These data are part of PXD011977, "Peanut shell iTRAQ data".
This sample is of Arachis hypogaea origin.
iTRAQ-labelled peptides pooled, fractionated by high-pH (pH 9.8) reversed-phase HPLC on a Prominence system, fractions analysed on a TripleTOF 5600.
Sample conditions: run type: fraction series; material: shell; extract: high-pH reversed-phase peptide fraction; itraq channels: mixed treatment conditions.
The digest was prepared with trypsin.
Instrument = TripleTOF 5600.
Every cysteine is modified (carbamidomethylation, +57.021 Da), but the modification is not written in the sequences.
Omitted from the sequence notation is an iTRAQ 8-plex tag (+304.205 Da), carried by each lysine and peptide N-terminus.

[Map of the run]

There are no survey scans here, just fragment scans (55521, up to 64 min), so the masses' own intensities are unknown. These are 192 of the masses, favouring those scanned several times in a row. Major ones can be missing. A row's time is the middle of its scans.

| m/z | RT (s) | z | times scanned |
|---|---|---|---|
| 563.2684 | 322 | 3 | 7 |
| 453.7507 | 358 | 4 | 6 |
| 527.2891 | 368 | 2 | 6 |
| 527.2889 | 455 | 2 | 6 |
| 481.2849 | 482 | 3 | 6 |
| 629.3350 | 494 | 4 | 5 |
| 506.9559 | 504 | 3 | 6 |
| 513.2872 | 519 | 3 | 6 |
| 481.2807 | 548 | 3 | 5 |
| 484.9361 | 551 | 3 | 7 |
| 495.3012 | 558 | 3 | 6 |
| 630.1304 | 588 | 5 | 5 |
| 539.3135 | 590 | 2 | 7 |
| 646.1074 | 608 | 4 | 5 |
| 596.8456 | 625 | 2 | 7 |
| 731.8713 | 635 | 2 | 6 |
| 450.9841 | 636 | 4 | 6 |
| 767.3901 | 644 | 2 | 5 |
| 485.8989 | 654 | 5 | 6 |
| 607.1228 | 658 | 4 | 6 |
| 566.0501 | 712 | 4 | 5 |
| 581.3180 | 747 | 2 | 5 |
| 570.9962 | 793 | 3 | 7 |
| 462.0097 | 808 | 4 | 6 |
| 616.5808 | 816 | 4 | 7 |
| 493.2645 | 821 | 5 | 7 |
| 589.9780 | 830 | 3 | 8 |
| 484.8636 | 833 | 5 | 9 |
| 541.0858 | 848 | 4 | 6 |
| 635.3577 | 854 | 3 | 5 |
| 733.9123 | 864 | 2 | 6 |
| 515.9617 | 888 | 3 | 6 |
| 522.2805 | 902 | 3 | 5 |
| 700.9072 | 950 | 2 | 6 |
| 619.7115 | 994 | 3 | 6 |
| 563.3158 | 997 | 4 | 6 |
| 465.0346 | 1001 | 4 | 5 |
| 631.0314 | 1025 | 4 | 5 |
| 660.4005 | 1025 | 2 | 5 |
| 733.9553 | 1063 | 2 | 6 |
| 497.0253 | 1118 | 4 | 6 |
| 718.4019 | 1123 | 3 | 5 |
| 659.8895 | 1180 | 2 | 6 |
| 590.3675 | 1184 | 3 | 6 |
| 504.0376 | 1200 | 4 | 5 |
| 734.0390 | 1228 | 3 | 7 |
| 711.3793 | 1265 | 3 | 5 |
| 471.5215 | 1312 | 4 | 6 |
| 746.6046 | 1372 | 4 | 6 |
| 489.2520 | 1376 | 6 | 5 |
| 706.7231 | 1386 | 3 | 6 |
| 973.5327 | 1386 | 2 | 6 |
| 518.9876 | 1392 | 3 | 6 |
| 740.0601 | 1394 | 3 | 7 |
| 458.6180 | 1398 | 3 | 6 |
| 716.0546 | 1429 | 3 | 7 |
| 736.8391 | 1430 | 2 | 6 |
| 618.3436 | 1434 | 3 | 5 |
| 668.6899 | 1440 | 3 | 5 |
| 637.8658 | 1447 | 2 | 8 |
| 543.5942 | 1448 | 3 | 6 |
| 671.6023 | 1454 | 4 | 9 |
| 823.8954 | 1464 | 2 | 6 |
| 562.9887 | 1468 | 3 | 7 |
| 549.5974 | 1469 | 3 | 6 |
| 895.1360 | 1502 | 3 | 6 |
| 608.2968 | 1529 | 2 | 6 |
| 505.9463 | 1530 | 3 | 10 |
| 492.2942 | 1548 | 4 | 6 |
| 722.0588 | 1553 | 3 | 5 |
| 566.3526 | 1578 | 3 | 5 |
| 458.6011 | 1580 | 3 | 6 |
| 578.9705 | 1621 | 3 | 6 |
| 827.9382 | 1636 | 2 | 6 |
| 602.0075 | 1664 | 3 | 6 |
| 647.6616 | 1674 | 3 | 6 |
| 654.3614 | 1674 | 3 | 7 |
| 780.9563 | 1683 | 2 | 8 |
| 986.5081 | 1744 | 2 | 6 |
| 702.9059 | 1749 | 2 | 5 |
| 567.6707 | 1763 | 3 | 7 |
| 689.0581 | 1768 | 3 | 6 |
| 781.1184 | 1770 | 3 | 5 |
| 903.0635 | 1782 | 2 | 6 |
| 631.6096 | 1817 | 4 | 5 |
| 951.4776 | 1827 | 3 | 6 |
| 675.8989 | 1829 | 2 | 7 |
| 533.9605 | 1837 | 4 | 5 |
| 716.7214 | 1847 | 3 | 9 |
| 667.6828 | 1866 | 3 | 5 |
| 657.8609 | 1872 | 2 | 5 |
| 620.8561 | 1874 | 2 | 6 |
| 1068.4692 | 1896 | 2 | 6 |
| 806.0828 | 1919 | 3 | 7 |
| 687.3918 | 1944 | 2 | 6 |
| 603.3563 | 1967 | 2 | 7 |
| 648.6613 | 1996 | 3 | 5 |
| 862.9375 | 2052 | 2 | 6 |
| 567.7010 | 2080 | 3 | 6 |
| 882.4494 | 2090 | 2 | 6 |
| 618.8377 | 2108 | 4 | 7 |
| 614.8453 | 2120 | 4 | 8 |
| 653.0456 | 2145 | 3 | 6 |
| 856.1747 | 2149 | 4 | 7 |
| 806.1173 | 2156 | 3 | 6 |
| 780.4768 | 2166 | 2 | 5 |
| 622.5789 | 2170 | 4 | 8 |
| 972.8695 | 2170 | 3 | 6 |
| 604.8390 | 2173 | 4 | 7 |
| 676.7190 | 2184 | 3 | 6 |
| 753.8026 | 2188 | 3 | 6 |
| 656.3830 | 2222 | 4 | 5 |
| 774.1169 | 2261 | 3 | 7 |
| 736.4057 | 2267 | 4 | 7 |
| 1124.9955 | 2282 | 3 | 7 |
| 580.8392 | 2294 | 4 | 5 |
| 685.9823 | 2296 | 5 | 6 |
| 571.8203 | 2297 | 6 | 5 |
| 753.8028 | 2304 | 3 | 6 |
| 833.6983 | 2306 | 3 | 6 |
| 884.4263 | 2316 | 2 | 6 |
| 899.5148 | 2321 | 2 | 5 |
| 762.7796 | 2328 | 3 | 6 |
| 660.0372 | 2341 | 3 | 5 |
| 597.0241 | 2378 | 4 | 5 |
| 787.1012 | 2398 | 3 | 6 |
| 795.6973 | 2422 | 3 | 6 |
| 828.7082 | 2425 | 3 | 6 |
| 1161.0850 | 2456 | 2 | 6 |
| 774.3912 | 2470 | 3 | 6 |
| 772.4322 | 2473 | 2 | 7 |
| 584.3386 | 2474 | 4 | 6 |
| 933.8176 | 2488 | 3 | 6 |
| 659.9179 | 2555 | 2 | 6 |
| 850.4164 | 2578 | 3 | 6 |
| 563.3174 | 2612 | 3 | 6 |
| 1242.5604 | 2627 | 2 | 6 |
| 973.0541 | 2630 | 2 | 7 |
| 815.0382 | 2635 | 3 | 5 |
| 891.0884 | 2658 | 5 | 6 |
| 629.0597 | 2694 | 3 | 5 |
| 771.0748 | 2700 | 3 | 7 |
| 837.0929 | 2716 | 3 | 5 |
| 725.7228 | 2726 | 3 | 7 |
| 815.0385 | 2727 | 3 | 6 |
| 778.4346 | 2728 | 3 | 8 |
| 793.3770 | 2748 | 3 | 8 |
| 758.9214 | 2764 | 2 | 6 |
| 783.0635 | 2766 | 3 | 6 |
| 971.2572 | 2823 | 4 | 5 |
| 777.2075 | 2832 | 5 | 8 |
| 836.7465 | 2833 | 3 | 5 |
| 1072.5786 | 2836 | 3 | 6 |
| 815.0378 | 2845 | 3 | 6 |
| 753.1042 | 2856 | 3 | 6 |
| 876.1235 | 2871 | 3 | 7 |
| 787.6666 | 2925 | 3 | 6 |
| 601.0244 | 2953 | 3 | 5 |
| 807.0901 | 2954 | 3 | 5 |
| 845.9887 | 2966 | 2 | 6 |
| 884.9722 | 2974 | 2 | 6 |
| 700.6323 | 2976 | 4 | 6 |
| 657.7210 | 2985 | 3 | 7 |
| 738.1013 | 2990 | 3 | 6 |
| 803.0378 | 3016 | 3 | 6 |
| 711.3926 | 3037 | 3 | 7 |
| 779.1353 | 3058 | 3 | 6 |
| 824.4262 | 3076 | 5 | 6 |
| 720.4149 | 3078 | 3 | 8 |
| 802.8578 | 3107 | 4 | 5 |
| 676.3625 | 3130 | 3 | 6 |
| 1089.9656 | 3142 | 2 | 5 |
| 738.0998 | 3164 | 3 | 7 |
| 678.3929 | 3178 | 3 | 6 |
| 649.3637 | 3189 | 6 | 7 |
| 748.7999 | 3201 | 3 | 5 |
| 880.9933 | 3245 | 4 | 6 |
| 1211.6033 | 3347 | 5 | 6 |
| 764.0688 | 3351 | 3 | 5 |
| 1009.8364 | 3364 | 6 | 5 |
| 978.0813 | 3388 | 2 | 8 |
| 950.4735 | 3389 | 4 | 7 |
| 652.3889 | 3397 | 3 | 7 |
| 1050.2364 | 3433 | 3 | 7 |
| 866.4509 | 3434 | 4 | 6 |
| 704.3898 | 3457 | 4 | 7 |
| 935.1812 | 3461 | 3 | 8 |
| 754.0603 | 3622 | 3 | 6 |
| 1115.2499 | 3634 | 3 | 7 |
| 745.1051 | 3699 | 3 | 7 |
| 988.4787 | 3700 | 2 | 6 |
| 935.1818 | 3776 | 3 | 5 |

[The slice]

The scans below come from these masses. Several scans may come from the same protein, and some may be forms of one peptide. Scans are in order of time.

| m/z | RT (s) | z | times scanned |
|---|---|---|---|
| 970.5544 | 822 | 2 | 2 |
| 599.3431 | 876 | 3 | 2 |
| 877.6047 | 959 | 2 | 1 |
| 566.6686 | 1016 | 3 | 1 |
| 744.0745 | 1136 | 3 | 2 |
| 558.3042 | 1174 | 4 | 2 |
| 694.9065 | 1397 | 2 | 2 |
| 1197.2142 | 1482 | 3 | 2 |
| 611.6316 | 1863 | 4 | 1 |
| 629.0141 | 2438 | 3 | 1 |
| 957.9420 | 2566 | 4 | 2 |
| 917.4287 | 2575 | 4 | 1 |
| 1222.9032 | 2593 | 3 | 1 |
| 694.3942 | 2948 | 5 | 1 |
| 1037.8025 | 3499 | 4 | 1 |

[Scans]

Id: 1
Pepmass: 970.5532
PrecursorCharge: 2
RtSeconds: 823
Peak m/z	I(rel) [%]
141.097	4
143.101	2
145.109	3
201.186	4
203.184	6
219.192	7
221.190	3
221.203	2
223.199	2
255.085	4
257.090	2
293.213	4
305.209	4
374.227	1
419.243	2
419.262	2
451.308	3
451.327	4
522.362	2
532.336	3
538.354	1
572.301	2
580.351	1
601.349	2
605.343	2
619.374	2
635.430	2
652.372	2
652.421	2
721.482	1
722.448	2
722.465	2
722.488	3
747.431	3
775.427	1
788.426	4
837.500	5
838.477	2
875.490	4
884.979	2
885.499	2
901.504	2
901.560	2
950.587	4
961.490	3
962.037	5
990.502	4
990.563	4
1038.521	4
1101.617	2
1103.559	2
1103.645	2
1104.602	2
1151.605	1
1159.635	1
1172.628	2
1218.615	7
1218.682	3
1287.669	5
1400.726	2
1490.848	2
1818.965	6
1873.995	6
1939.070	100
Annotated peaks: {"419.262": "b1", "451.327": "y1", "522.362": "y2", "532.336": "b2", "619.374": "b3", "635.430": "y3", "652.372": "y9-H2O^2", "722.465": "y4", "747.431": "b4", "837.500": "y5", "875.490": "b5", "950.587": "y6", "962.037": "prec-NH3^2", "990.502": "b6", "1218.615": "b8", "1287.669": "b9-H2O", "1400.726": "b10-H2O"}
Candidate: NLSQQN[+0.9840]LN[+0.9840]SLAK
Match confidence: 99%
Close rivals: n/a
Protein: transketolase (Ahy_B09g099515, A0A444XUY6)

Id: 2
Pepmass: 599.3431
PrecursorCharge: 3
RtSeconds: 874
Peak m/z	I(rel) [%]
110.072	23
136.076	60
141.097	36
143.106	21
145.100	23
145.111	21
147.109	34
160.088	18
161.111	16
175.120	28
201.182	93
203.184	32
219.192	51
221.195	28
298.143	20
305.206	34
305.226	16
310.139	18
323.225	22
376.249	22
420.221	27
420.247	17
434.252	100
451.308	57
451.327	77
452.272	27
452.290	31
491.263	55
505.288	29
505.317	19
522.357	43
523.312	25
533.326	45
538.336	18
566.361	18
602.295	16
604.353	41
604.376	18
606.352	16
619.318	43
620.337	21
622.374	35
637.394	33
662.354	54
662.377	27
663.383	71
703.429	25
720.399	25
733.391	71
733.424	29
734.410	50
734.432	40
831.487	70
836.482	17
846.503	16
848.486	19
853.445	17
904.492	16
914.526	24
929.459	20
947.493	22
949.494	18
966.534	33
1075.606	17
Annotated peaks: {"376.249": "b1", "451.327": "y1", "505.288": "b2", "604.353": "b3", "604.376": "y3-H2O", "622.374": "y3", "703.429": "b4", "831.487": "b6", "846.503": "y5-H2O", "914.526": "b7-H2O", "1075.606": "y8-H2O"}
Candidate: AEVVAGTEIGNK
Match confidence: 90%
Close rivals: n/a
Protein: adenylate kinase (Ahy_B03g066258, A0A445A3I9)

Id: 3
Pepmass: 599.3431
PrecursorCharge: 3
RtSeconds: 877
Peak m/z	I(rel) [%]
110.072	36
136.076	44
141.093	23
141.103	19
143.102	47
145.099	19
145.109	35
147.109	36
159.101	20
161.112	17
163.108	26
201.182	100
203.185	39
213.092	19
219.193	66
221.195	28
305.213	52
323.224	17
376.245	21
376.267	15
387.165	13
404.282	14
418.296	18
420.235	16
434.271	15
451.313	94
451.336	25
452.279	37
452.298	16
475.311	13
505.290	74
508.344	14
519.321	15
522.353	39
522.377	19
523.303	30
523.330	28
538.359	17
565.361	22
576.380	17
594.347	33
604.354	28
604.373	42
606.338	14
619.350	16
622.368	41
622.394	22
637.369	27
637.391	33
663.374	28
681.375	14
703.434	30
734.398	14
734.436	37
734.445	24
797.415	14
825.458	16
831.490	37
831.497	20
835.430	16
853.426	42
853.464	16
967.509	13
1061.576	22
The same precursor as scan 2 and at about the same time. Shared peaks include that scan's b1, b2, b3, b4 and b6.
Annotated peaks: {"305.213": "tag ion", "376.245": "b1", "451.313": "y1", "505.290": "b2", "565.361": "y2", "604.354": "b3", "604.373": "y3-H2O", "622.394": "y3", "637.369": "y10-H2O^2", "703.434": "b4", "831.490": "b6", "1061.576": "b8"}
Candidate: AEVVAGTEIGNK
Match confidence: 90%
Close rivals: n/a
Protein: adenylate kinase (Ahy_B03g066258, A0A445A3I9)

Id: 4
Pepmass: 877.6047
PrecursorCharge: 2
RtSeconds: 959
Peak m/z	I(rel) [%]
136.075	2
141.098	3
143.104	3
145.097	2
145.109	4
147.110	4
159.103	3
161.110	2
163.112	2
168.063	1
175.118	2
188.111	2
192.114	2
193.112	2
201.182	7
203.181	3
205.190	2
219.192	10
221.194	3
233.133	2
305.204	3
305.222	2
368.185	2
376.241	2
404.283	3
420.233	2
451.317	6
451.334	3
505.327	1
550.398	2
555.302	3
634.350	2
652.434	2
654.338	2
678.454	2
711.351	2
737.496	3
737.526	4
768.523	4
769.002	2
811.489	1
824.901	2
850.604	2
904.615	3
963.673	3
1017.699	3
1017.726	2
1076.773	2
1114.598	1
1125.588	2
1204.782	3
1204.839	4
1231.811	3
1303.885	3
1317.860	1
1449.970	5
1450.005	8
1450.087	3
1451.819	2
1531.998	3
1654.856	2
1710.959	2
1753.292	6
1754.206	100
Annotated peaks: {"451.317": "y1", "678.454": "y3", "737.526": "b1", "850.604": "b2", "904.615": "y5", "963.673": "b3", "1017.699": "y6", "1076.773": "b4", "1204.839": "b5", "1303.885": "b6", "1754.206": "prec"}
Candidate: KILLQVK
Match confidence: 90%
Close rivals: n/a
Protein: Leucine-rich repeat-containing N-terminal plant-type domain-containing protein (Ahy_A03g010486, A0A445DM99)

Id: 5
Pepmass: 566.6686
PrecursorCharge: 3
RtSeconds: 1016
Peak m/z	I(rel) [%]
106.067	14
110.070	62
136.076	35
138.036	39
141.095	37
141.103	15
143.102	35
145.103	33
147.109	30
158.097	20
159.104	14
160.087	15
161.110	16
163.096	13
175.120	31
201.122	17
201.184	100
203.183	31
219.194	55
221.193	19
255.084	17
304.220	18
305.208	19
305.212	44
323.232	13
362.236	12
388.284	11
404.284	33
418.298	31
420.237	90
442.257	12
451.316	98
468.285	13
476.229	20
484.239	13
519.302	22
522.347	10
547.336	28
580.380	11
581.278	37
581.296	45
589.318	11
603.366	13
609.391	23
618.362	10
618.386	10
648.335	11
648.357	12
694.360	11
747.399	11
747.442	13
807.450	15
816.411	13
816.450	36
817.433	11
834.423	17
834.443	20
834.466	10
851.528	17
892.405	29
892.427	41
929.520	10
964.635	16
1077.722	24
Annotated peaks: {"305.212": "tag ion", "418.298": "b1", "451.316": "y1", "522.347": "y2", "547.336": "b2", "609.391": "y3", "618.386": "b3", "816.450": "b5-H2O", "834.443": "b5", "929.520": "b6-H2O"}
Candidate: LEAESLAASAK
Match confidence: 99%
Close rivals: n/a
Protein: Hemimethylated DNA-binding domain-containing protein (Ahy_B02g059895, A0A445AHK4)

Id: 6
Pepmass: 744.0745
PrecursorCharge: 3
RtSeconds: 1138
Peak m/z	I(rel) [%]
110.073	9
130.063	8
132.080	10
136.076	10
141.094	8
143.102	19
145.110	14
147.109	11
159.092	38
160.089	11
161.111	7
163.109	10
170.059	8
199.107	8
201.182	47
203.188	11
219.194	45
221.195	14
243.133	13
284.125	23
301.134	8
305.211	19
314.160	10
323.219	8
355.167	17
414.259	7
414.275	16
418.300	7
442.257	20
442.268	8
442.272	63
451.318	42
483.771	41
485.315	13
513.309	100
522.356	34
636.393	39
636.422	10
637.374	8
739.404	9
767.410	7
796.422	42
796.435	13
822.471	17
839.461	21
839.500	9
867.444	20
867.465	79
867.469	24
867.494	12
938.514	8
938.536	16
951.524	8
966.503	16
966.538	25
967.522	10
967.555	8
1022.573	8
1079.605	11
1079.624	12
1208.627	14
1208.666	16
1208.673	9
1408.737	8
Annotated peaks: {"110.073": "imm(H)", "159.092": "imm(W)", "243.133": "internal LE", "284.125": "internal PEG", "305.211": "tag ion", "414.275": "a1", "442.272": "b1", "451.318": "y1", "483.771": "b7^2", "485.315": "a2", "513.309": "b2", "522.356": "y2", "636.393": "y3", "739.404": "b4", "796.422": "b5", "822.471": "y4", "867.465": "b6", "938.536": "a7", "951.524": "y5", "966.538": "b7", "1022.573": "y6", "1079.624": "b8", "1208.666": "b9", "1408.737": "b11"}
Candidate: HAPEGAVLEAEWNAK
Match confidence: 99%
Close rivals: n/a
Protein: transketolase (Ahy_B09g099515, A0A444XUY6)

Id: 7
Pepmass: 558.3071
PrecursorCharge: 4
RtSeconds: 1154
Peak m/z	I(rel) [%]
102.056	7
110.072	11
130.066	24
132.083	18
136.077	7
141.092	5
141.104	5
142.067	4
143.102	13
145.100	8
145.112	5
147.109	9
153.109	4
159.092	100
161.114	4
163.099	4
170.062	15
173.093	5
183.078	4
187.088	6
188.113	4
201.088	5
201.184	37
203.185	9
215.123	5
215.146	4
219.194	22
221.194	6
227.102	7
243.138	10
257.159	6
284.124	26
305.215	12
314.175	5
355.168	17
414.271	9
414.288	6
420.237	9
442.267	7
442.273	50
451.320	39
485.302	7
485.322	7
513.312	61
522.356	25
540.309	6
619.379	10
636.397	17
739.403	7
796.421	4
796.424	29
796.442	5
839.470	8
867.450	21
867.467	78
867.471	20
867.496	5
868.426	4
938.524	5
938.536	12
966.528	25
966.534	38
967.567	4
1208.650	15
The same neutral mass as scan 6, at another charge and at about the same time. The peaks in common include that scan's b4, b5, b6, b7, b9, y1, y2 and y3.
Annotated peaks: {"102.056": "imm(E)", "110.072": "imm(H)", "159.092": "imm(W)", "173.093": "internal EA-CO", "183.078": "internal EA-H2O", "201.088": "internal EA", "227.102": "internal PE", "257.159": "b2^2", "284.124": "internal PEG", "305.215": "tag ion", "414.271": "a1", "442.273": "b1", "451.320": "y1", "485.322": "a2", "513.312": "b2", "522.356": "y2", "540.309": "b8^2", "619.379": "y3-NH3", "636.397": "y3", "739.403": "b4", "796.424": "b5", "839.470": "a6", "867.467": "b6", "938.536": "a7", "966.528": "b7", "1208.650": "b9"}
Candidate: HAPEGAVLEAEWNAK
Match confidence: 99%
Close rivals: n/a
Protein: transketolase (Ahy_B09g099515, A0A444XUY6)

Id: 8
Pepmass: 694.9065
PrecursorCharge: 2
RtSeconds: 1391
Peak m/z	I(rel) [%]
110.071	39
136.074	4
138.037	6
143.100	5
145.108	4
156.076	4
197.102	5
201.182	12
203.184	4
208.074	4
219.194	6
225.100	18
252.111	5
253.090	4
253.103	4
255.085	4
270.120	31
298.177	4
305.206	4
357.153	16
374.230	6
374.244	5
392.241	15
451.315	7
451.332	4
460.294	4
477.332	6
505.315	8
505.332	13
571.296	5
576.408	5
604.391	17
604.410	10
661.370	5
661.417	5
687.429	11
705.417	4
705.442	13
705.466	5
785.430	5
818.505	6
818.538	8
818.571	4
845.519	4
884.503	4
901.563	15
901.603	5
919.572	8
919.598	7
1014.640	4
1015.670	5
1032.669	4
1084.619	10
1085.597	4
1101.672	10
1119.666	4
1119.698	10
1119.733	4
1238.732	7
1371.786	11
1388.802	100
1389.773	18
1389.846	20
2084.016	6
Annotated peaks: {"110.071": "imm(H)", "252.111": "y2-H2O", "253.090": "y2-NH3", "270.120": "y2", "357.153": "y3", "392.241": "b1", "477.332": "a2", "505.332": "b2", "576.408": "a3", "604.391": "b3", "687.429": "b4-H2O", "705.442": "b4", "785.430": "y7", "818.538": "b5", "901.563": "b6-H2O", "919.572": "b6", "1014.640": "b7-H2O", "1032.669": "b7", "1101.672": "b8-H2O", "1119.698": "b8", "1238.732": "b9-H2O", "1388.802": "prec"}
Candidate: SLVTLTLSHN
Match confidence: 99%
Close rivals: n/a
Protein: Leucine-rich repeat-containing N-terminal plant-type domain-containing protein (Ahy_A03g010486, A0A445DM99)

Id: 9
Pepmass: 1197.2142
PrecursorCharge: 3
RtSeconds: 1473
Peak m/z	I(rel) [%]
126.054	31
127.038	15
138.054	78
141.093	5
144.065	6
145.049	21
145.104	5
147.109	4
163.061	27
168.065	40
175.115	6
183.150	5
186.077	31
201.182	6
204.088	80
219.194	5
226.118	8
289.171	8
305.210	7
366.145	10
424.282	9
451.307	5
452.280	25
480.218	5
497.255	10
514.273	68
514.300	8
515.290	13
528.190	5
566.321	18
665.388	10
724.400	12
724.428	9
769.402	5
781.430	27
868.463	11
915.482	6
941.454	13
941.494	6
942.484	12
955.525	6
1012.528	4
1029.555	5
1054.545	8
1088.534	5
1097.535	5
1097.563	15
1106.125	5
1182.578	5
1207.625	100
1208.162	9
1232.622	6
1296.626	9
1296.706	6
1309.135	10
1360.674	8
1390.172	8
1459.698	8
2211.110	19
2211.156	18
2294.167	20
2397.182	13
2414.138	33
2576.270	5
Annotated peaks: {"138.054": "oxonium HexNAc fragment", "144.065": "oxonium HexNAc fragment", "168.065": "oxonium HexNAc-2H2O", "186.077": "oxonium HexNAc-H2O", "204.088": "oxonium HexNAc", "226.118": "internal PQ", "305.210": "tag ion", "366.145": "oxonium HexHexNAc", "424.282": "a1", "452.280": "b1", "514.273": "y5", "528.190": "oxonium Hex2HexNAc", "566.321": "b2", "665.388": "b3", "724.400": "y7", "781.430": "y8", "915.482": "b5", "941.454": "y9", "1054.545": "y10", "1207.625": "Y1^2", "1296.626": "y12", "1309.135": "Y2^2", "1390.172": "Y3^2", "1459.698": "y13", "2211.110": "Y0"}
Candidate: FN[+1378.4757]VSYNQLCGPIPQGGR
Match confidence: 90%
Close rivals: n/a
Protein: Leucine-rich repeat-containing N-terminal plant-type domain-containing protein (Ahy_A03g010486, A0A445DM99)

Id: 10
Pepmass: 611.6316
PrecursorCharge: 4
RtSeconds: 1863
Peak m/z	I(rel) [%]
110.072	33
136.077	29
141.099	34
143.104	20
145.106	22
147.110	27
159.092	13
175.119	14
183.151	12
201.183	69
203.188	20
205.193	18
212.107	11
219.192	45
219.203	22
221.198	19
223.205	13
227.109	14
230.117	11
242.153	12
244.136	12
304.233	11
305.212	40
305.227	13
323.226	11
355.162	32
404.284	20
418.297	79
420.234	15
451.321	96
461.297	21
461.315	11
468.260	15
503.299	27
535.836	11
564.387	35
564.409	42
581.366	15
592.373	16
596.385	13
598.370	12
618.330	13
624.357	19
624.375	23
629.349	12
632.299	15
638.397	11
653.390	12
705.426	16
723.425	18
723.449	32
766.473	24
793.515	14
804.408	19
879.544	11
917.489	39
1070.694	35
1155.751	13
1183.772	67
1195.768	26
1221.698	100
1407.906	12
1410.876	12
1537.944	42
Annotated peaks: {"136.077": "imm(Y)", "355.162": "internal PEQ", "418.297": "b1", "451.321": "y1", "535.836": "b4^2", "564.409": "y2", "581.366": "b2", "638.397": "b3", "705.426": "b7^2", "793.515": "y4", "1070.694": "b4", "1183.772": "b5", "1537.944": "b8"}
Candidate: IYGKLPEQLTQLK
Match confidence: 99%
Close rivals: n/a
Protein: Leucine-rich repeat-containing N-terminal plant-type domain-containing protein (Ahy_A03g010486, A0A445DM99)

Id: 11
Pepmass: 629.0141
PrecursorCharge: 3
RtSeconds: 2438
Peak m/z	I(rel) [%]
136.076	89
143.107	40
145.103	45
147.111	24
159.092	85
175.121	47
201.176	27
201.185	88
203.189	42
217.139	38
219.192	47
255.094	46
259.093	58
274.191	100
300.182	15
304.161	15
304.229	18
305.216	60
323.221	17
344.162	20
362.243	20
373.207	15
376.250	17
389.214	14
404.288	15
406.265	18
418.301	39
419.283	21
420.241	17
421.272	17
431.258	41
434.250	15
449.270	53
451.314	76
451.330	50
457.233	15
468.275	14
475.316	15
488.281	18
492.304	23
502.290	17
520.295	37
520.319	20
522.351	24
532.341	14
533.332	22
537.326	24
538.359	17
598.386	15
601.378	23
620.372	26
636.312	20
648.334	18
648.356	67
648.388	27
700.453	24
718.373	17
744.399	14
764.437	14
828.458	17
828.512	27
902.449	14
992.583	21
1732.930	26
Annotated peaks: {"136.076": "imm(Y)", "175.121": "y1", "274.191": "y2", "389.214": "y3", "421.272": "a2", "431.258": "b2-H2O", "449.270": "b2", "488.281": "y4", "492.304": "a3", "502.290": "b3-H2O", "520.295": "b3", "601.378": "y5", "648.356": "b4", "718.373": "y12^2"}
Candidate: GSAQPFYQ[+0.9840]VLVDVR as its M+1 isotope
Match confidence: 50%
Close rivals: GSAQPFYQVLVDVR as its M+2 isotope [40%]
The extra dalton could be deamidation or an isotope peak.
Protein: Hemimethylated DNA-binding domain-containing protein (Ahy_B02g059895, A0A445AHK4)

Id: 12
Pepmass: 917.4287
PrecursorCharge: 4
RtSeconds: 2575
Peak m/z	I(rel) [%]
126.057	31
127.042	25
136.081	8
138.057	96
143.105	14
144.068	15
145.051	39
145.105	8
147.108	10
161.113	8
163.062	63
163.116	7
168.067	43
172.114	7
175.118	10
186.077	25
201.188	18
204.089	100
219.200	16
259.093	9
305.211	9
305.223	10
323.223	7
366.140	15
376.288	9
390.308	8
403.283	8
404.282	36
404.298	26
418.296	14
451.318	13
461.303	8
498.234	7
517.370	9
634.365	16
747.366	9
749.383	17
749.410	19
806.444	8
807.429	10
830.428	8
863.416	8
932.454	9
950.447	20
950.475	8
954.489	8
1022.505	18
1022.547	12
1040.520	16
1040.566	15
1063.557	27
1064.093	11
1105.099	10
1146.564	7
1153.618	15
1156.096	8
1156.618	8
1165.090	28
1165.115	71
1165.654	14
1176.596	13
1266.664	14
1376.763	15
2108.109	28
Annotated peaks: {"138.057": "oxonium HexNAc fragment", "168.067": "oxonium HexNAc-2H2O", "175.118": "y1", "186.077": "oxonium HexNAc-H2O", "204.089": "oxonium HexNAc", "305.211": "tag ion", "366.140": "oxonium HexHexNAc", "376.288": "a1", "404.282": "b1", "634.365": "b3", "747.366": "y7", "749.410": "b4", "1022.505": "b7-H2O", "1040.520": "b7", "1063.557": "Y0^2", "1153.618": "b8", "1156.618": "y11-NH3", "1165.115": "Y1^2", "1266.664": "b9"}
Candidate: VTEDGFSLLLSQVN[+1540.5285]GSR
Match confidence: 90%
Close rivals: n/a
Protein: Strictosidine synthase conserved region domain-containing protein (Ahy_A03g013770, A0A445DW73)

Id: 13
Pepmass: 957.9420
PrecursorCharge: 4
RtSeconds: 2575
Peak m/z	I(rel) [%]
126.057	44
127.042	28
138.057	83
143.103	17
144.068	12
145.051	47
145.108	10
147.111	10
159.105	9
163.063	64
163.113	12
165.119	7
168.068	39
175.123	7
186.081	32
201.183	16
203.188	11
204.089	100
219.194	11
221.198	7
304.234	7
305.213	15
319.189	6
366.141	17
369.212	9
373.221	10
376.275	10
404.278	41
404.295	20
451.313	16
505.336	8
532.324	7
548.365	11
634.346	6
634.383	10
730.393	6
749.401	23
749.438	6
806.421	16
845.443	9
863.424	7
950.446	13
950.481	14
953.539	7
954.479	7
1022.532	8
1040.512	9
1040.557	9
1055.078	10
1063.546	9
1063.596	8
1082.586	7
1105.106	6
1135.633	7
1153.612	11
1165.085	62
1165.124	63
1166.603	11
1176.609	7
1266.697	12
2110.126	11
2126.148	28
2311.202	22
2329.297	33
Annotated peaks: {"138.057": "oxonium HexNAc fragment", "144.068": "oxonium HexNAc fragment", "168.068": "oxonium HexNAc-2H2O", "204.089": "oxonium HexNAc", "305.213": "tag ion", "366.141": "oxonium HexHexNAc", "404.278": "b1", "505.336": "b2", "634.383": "b3", "749.401": "b4", "806.421": "b5", "1040.512": "b7", "1153.612": "b8", "1165.124": "Y1^2", "1266.697": "b9", "2126.148": "Y0"}
Candidate: VTEDGFSLLLSQVN[+1702.5813]GSR
Match confidence: 90%
Close rivals: n/a
Protein: Strictosidine synthase conserved region domain-containing protein (Ahy_A03g013770, A0A445DW73)

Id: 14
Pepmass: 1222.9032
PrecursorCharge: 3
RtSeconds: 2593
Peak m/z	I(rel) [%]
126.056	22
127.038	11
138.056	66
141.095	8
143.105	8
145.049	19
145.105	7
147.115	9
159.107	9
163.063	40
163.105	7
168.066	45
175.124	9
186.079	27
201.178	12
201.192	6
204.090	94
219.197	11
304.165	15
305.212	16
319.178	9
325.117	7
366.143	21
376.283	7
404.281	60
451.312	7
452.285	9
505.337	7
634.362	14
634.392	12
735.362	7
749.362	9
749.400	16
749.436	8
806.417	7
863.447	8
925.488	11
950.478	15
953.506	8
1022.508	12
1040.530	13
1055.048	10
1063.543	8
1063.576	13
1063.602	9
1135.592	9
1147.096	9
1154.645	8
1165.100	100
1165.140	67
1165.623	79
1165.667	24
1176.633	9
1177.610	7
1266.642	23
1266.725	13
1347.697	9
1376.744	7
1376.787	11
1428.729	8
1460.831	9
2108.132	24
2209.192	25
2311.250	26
Annotated peaks: {"138.056": "oxonium HexNAc fragment", "168.066": "oxonium HexNAc-2H2O", "186.079": "oxonium HexNAc-H2O", "204.090": "oxonium HexNAc", "305.212": "tag ion", "319.178": "y3", "366.143": "oxonium HexHexNAc", "376.283": "a1", "404.281": "b1", "505.337": "b2", "634.362": "b3", "749.400": "b4", "806.417": "b5", "953.506": "b6", "1022.508": "b7-H2O", "1040.530": "b7", "1063.576": "Y0^2", "1135.592": "b8-H2O", "1165.100": "Y1^2", "1266.642": "Y2^2", "1347.697": "Y3^2", "1428.729": "Y4^2"}
Candidate: VTEDGFSLLLSQVNGSR with an N-glycan of about 1541 Da, composition not settled
Match confidence: 90%
Close rivals: n/a
Protein: Strictosidine synthase conserved region domain-containing protein (Ahy_A03g013770, A0A445DW73)

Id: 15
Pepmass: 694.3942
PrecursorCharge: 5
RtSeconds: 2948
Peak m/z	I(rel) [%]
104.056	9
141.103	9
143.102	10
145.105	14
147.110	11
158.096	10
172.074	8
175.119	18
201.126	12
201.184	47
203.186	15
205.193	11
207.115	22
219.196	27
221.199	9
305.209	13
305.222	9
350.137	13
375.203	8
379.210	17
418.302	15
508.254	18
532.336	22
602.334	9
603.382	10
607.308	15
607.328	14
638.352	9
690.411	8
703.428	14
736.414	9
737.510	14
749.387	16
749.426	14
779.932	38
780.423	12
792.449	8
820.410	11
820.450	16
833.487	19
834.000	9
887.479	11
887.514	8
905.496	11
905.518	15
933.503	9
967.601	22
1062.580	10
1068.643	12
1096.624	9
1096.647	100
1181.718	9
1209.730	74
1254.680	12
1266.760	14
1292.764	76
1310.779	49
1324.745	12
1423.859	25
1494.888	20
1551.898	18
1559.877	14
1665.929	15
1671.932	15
Annotated peaks: {"104.056": "imm(M)", "175.119": "y1", "350.137": "internal SFD", "379.210": "y3", "508.254": "y4", "607.328": "y5", "703.428": "b7-H2O^2", "736.414": "y10^2", "737.510": "b1", "779.932": "y11^2", "833.487": "b10^2", "967.601": "b3", "1096.647": "b4", "1209.730": "b5", "1292.764": "b6-H2O", "1310.779": "b6", "1324.745": "y9", "1423.859": "b7", "1494.888": "b8", "1551.898": "b9", "1671.932": "y12"}
Candidate: KTEEITLAGNMLSFDIGKVEFGR
Match confidence: 99%
Close rivals: n/a
Protein: Leucine-rich repeat-containing N-terminal plant-type domain-containing protein (Ahy_A03g010486, A0A445DM99)

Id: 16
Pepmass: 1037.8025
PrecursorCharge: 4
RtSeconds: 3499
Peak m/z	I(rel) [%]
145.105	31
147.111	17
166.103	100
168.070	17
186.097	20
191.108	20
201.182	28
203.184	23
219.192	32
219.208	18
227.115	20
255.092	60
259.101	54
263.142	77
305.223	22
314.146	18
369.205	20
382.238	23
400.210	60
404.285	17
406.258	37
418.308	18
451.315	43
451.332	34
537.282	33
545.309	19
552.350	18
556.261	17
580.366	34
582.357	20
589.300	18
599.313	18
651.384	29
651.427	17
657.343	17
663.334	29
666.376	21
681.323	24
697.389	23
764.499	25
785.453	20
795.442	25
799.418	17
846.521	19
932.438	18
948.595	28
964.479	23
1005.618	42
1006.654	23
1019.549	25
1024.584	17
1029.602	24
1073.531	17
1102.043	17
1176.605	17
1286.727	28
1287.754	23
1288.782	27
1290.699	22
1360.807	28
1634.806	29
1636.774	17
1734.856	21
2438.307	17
Annotated peaks: {"406.258": "b1", "451.315": "y1", "580.366": "y2", "651.384": "y3", "697.389": "b4", "932.438": "b14^2", "948.595": "y6", "1005.618": "y7", "1360.807": "y11"}
Candidate: TPGHPEN[+0.9840]FETYGVEVTTGPLGQ[+0.9840]GIANAVGLALAEK
Match confidence: 30%
Close rivals: TPGHPEN[+0.9840]FETYGVEVTTGPLGQGIAN[+0.9840]AVGLALAEK [30%]; TPGHPENFETYGVEVTTGPLGQ[+0.9840]GIANAVGLALAEK as its M+1 isotope [10%]; TPGHPENFETYGVEVTTGPLGQGIAN[+0.9840]AVGLALAEK as its M+1 isotope [10%]; another sequence or form [20%]
Protein: transketolase (Ahy_B09g099515, A0A444XUY6)

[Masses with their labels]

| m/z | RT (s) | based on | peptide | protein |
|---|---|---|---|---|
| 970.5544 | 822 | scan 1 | NLSQQN[+0.9840]LN[+0.9840]SLAK | transketolase (A0A444XUY6) |
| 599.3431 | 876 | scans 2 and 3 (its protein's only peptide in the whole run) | AEVVAGTEIGNK | adenylate kinase (A0A445A3I9) (rests on one peptide) |
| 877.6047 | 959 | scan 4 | KILLQVK | Leucine-rich repeat-containing N-terminal plant-type domain-containing protein (A0A445DM99) |
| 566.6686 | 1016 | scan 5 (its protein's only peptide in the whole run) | LEAESLAASAK | Hemimethylated DNA-binding domain-containing protein (A0A445AHK4) (rests on one peptide) |
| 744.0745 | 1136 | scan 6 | HAPEGAVLEAEWNAK | transketolase (A0A444XUY6) |
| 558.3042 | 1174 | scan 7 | HAPEGAVLEAEWNAK | transketolase (A0A444XUY6) |
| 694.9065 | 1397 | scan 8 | SLVTLTLSHN | Leucine-rich repeat-containing N-terminal plant-type domain-containing protein (A0A445DM99) |
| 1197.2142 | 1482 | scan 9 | FN[+1378.4757]VSYNQLCGPIPQGGR | Leucine-rich repeat-containing N-terminal plant-type domain-containing protein (A0A445DM99) |
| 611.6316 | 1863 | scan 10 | IYGKLPEQLTQLK | Leucine-rich repeat-containing N-terminal plant-type domain-containing protein (A0A445DM99) |
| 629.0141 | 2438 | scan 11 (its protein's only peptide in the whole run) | GSAQPFYQ[+0.9840]VLVDVR as its M+1 isotope (uncertain) | Hemimethylated DNA-binding domain-containing protein (A0A445AHK4) (rests on one peptide) |
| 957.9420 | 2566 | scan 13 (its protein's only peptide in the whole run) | VTEDGFSLLLSQVN[+1702.5813]GSR | Strictosidine synthase conserved region domain-containing protein (A0A445DW73) (rests on one peptide) |
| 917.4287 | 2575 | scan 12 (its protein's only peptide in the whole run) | VTEDGFSLLLSQVN[+1540.5285]GSR | Strictosidine synthase conserved region domain-containing protein (A0A445DW73) (rests on one peptide) |
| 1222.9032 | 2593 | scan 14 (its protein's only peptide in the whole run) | VTEDGFSLLLSQVNGSR carrying about 1541 Da of N-glycan of unsettled composition | Strictosidine synthase conserved region domain-containing protein (A0A445DW73) (rests on one peptide) |
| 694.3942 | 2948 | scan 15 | KTEEITLAGNMLSFDIGKVEFGR | Leucine-rich repeat-containing N-terminal plant-type domain-containing protein (A0A445DM99) |
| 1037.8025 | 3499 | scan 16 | TPGHPEN[+0.9840]FETYGVEVTTGPLGQ[+0.9840]GIANAVGLALAEK (modification uncertain) | transketolase (A0A444XUY6) |

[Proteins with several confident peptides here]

- Scans 1, 6, 7 and 16: 3 peptides of transketolase (Ahy_B09g099515, A0A444XUY6). These scans cover residues 195-229, 396-410 and 455-466 of its 761 residues.
- Scans 4, 8, 9, 10 and 15: 5 peptides of Leucine-rich repeat-containing N-terminal plant-type domain-containing protein (Ahy_A03g010486, A0A445DM99). These scans cover residues 35-41, 201-210, 248-270, 282-294 and 299-315 of its 342 residues.
- Scans 5 and 11: 2 peptides of Hemimethylated DNA-binding domain-containing protein (Ahy_B02g059895, A0A445AHK4). These scans cover residues 190-200 and 253-266 of its 332 residues.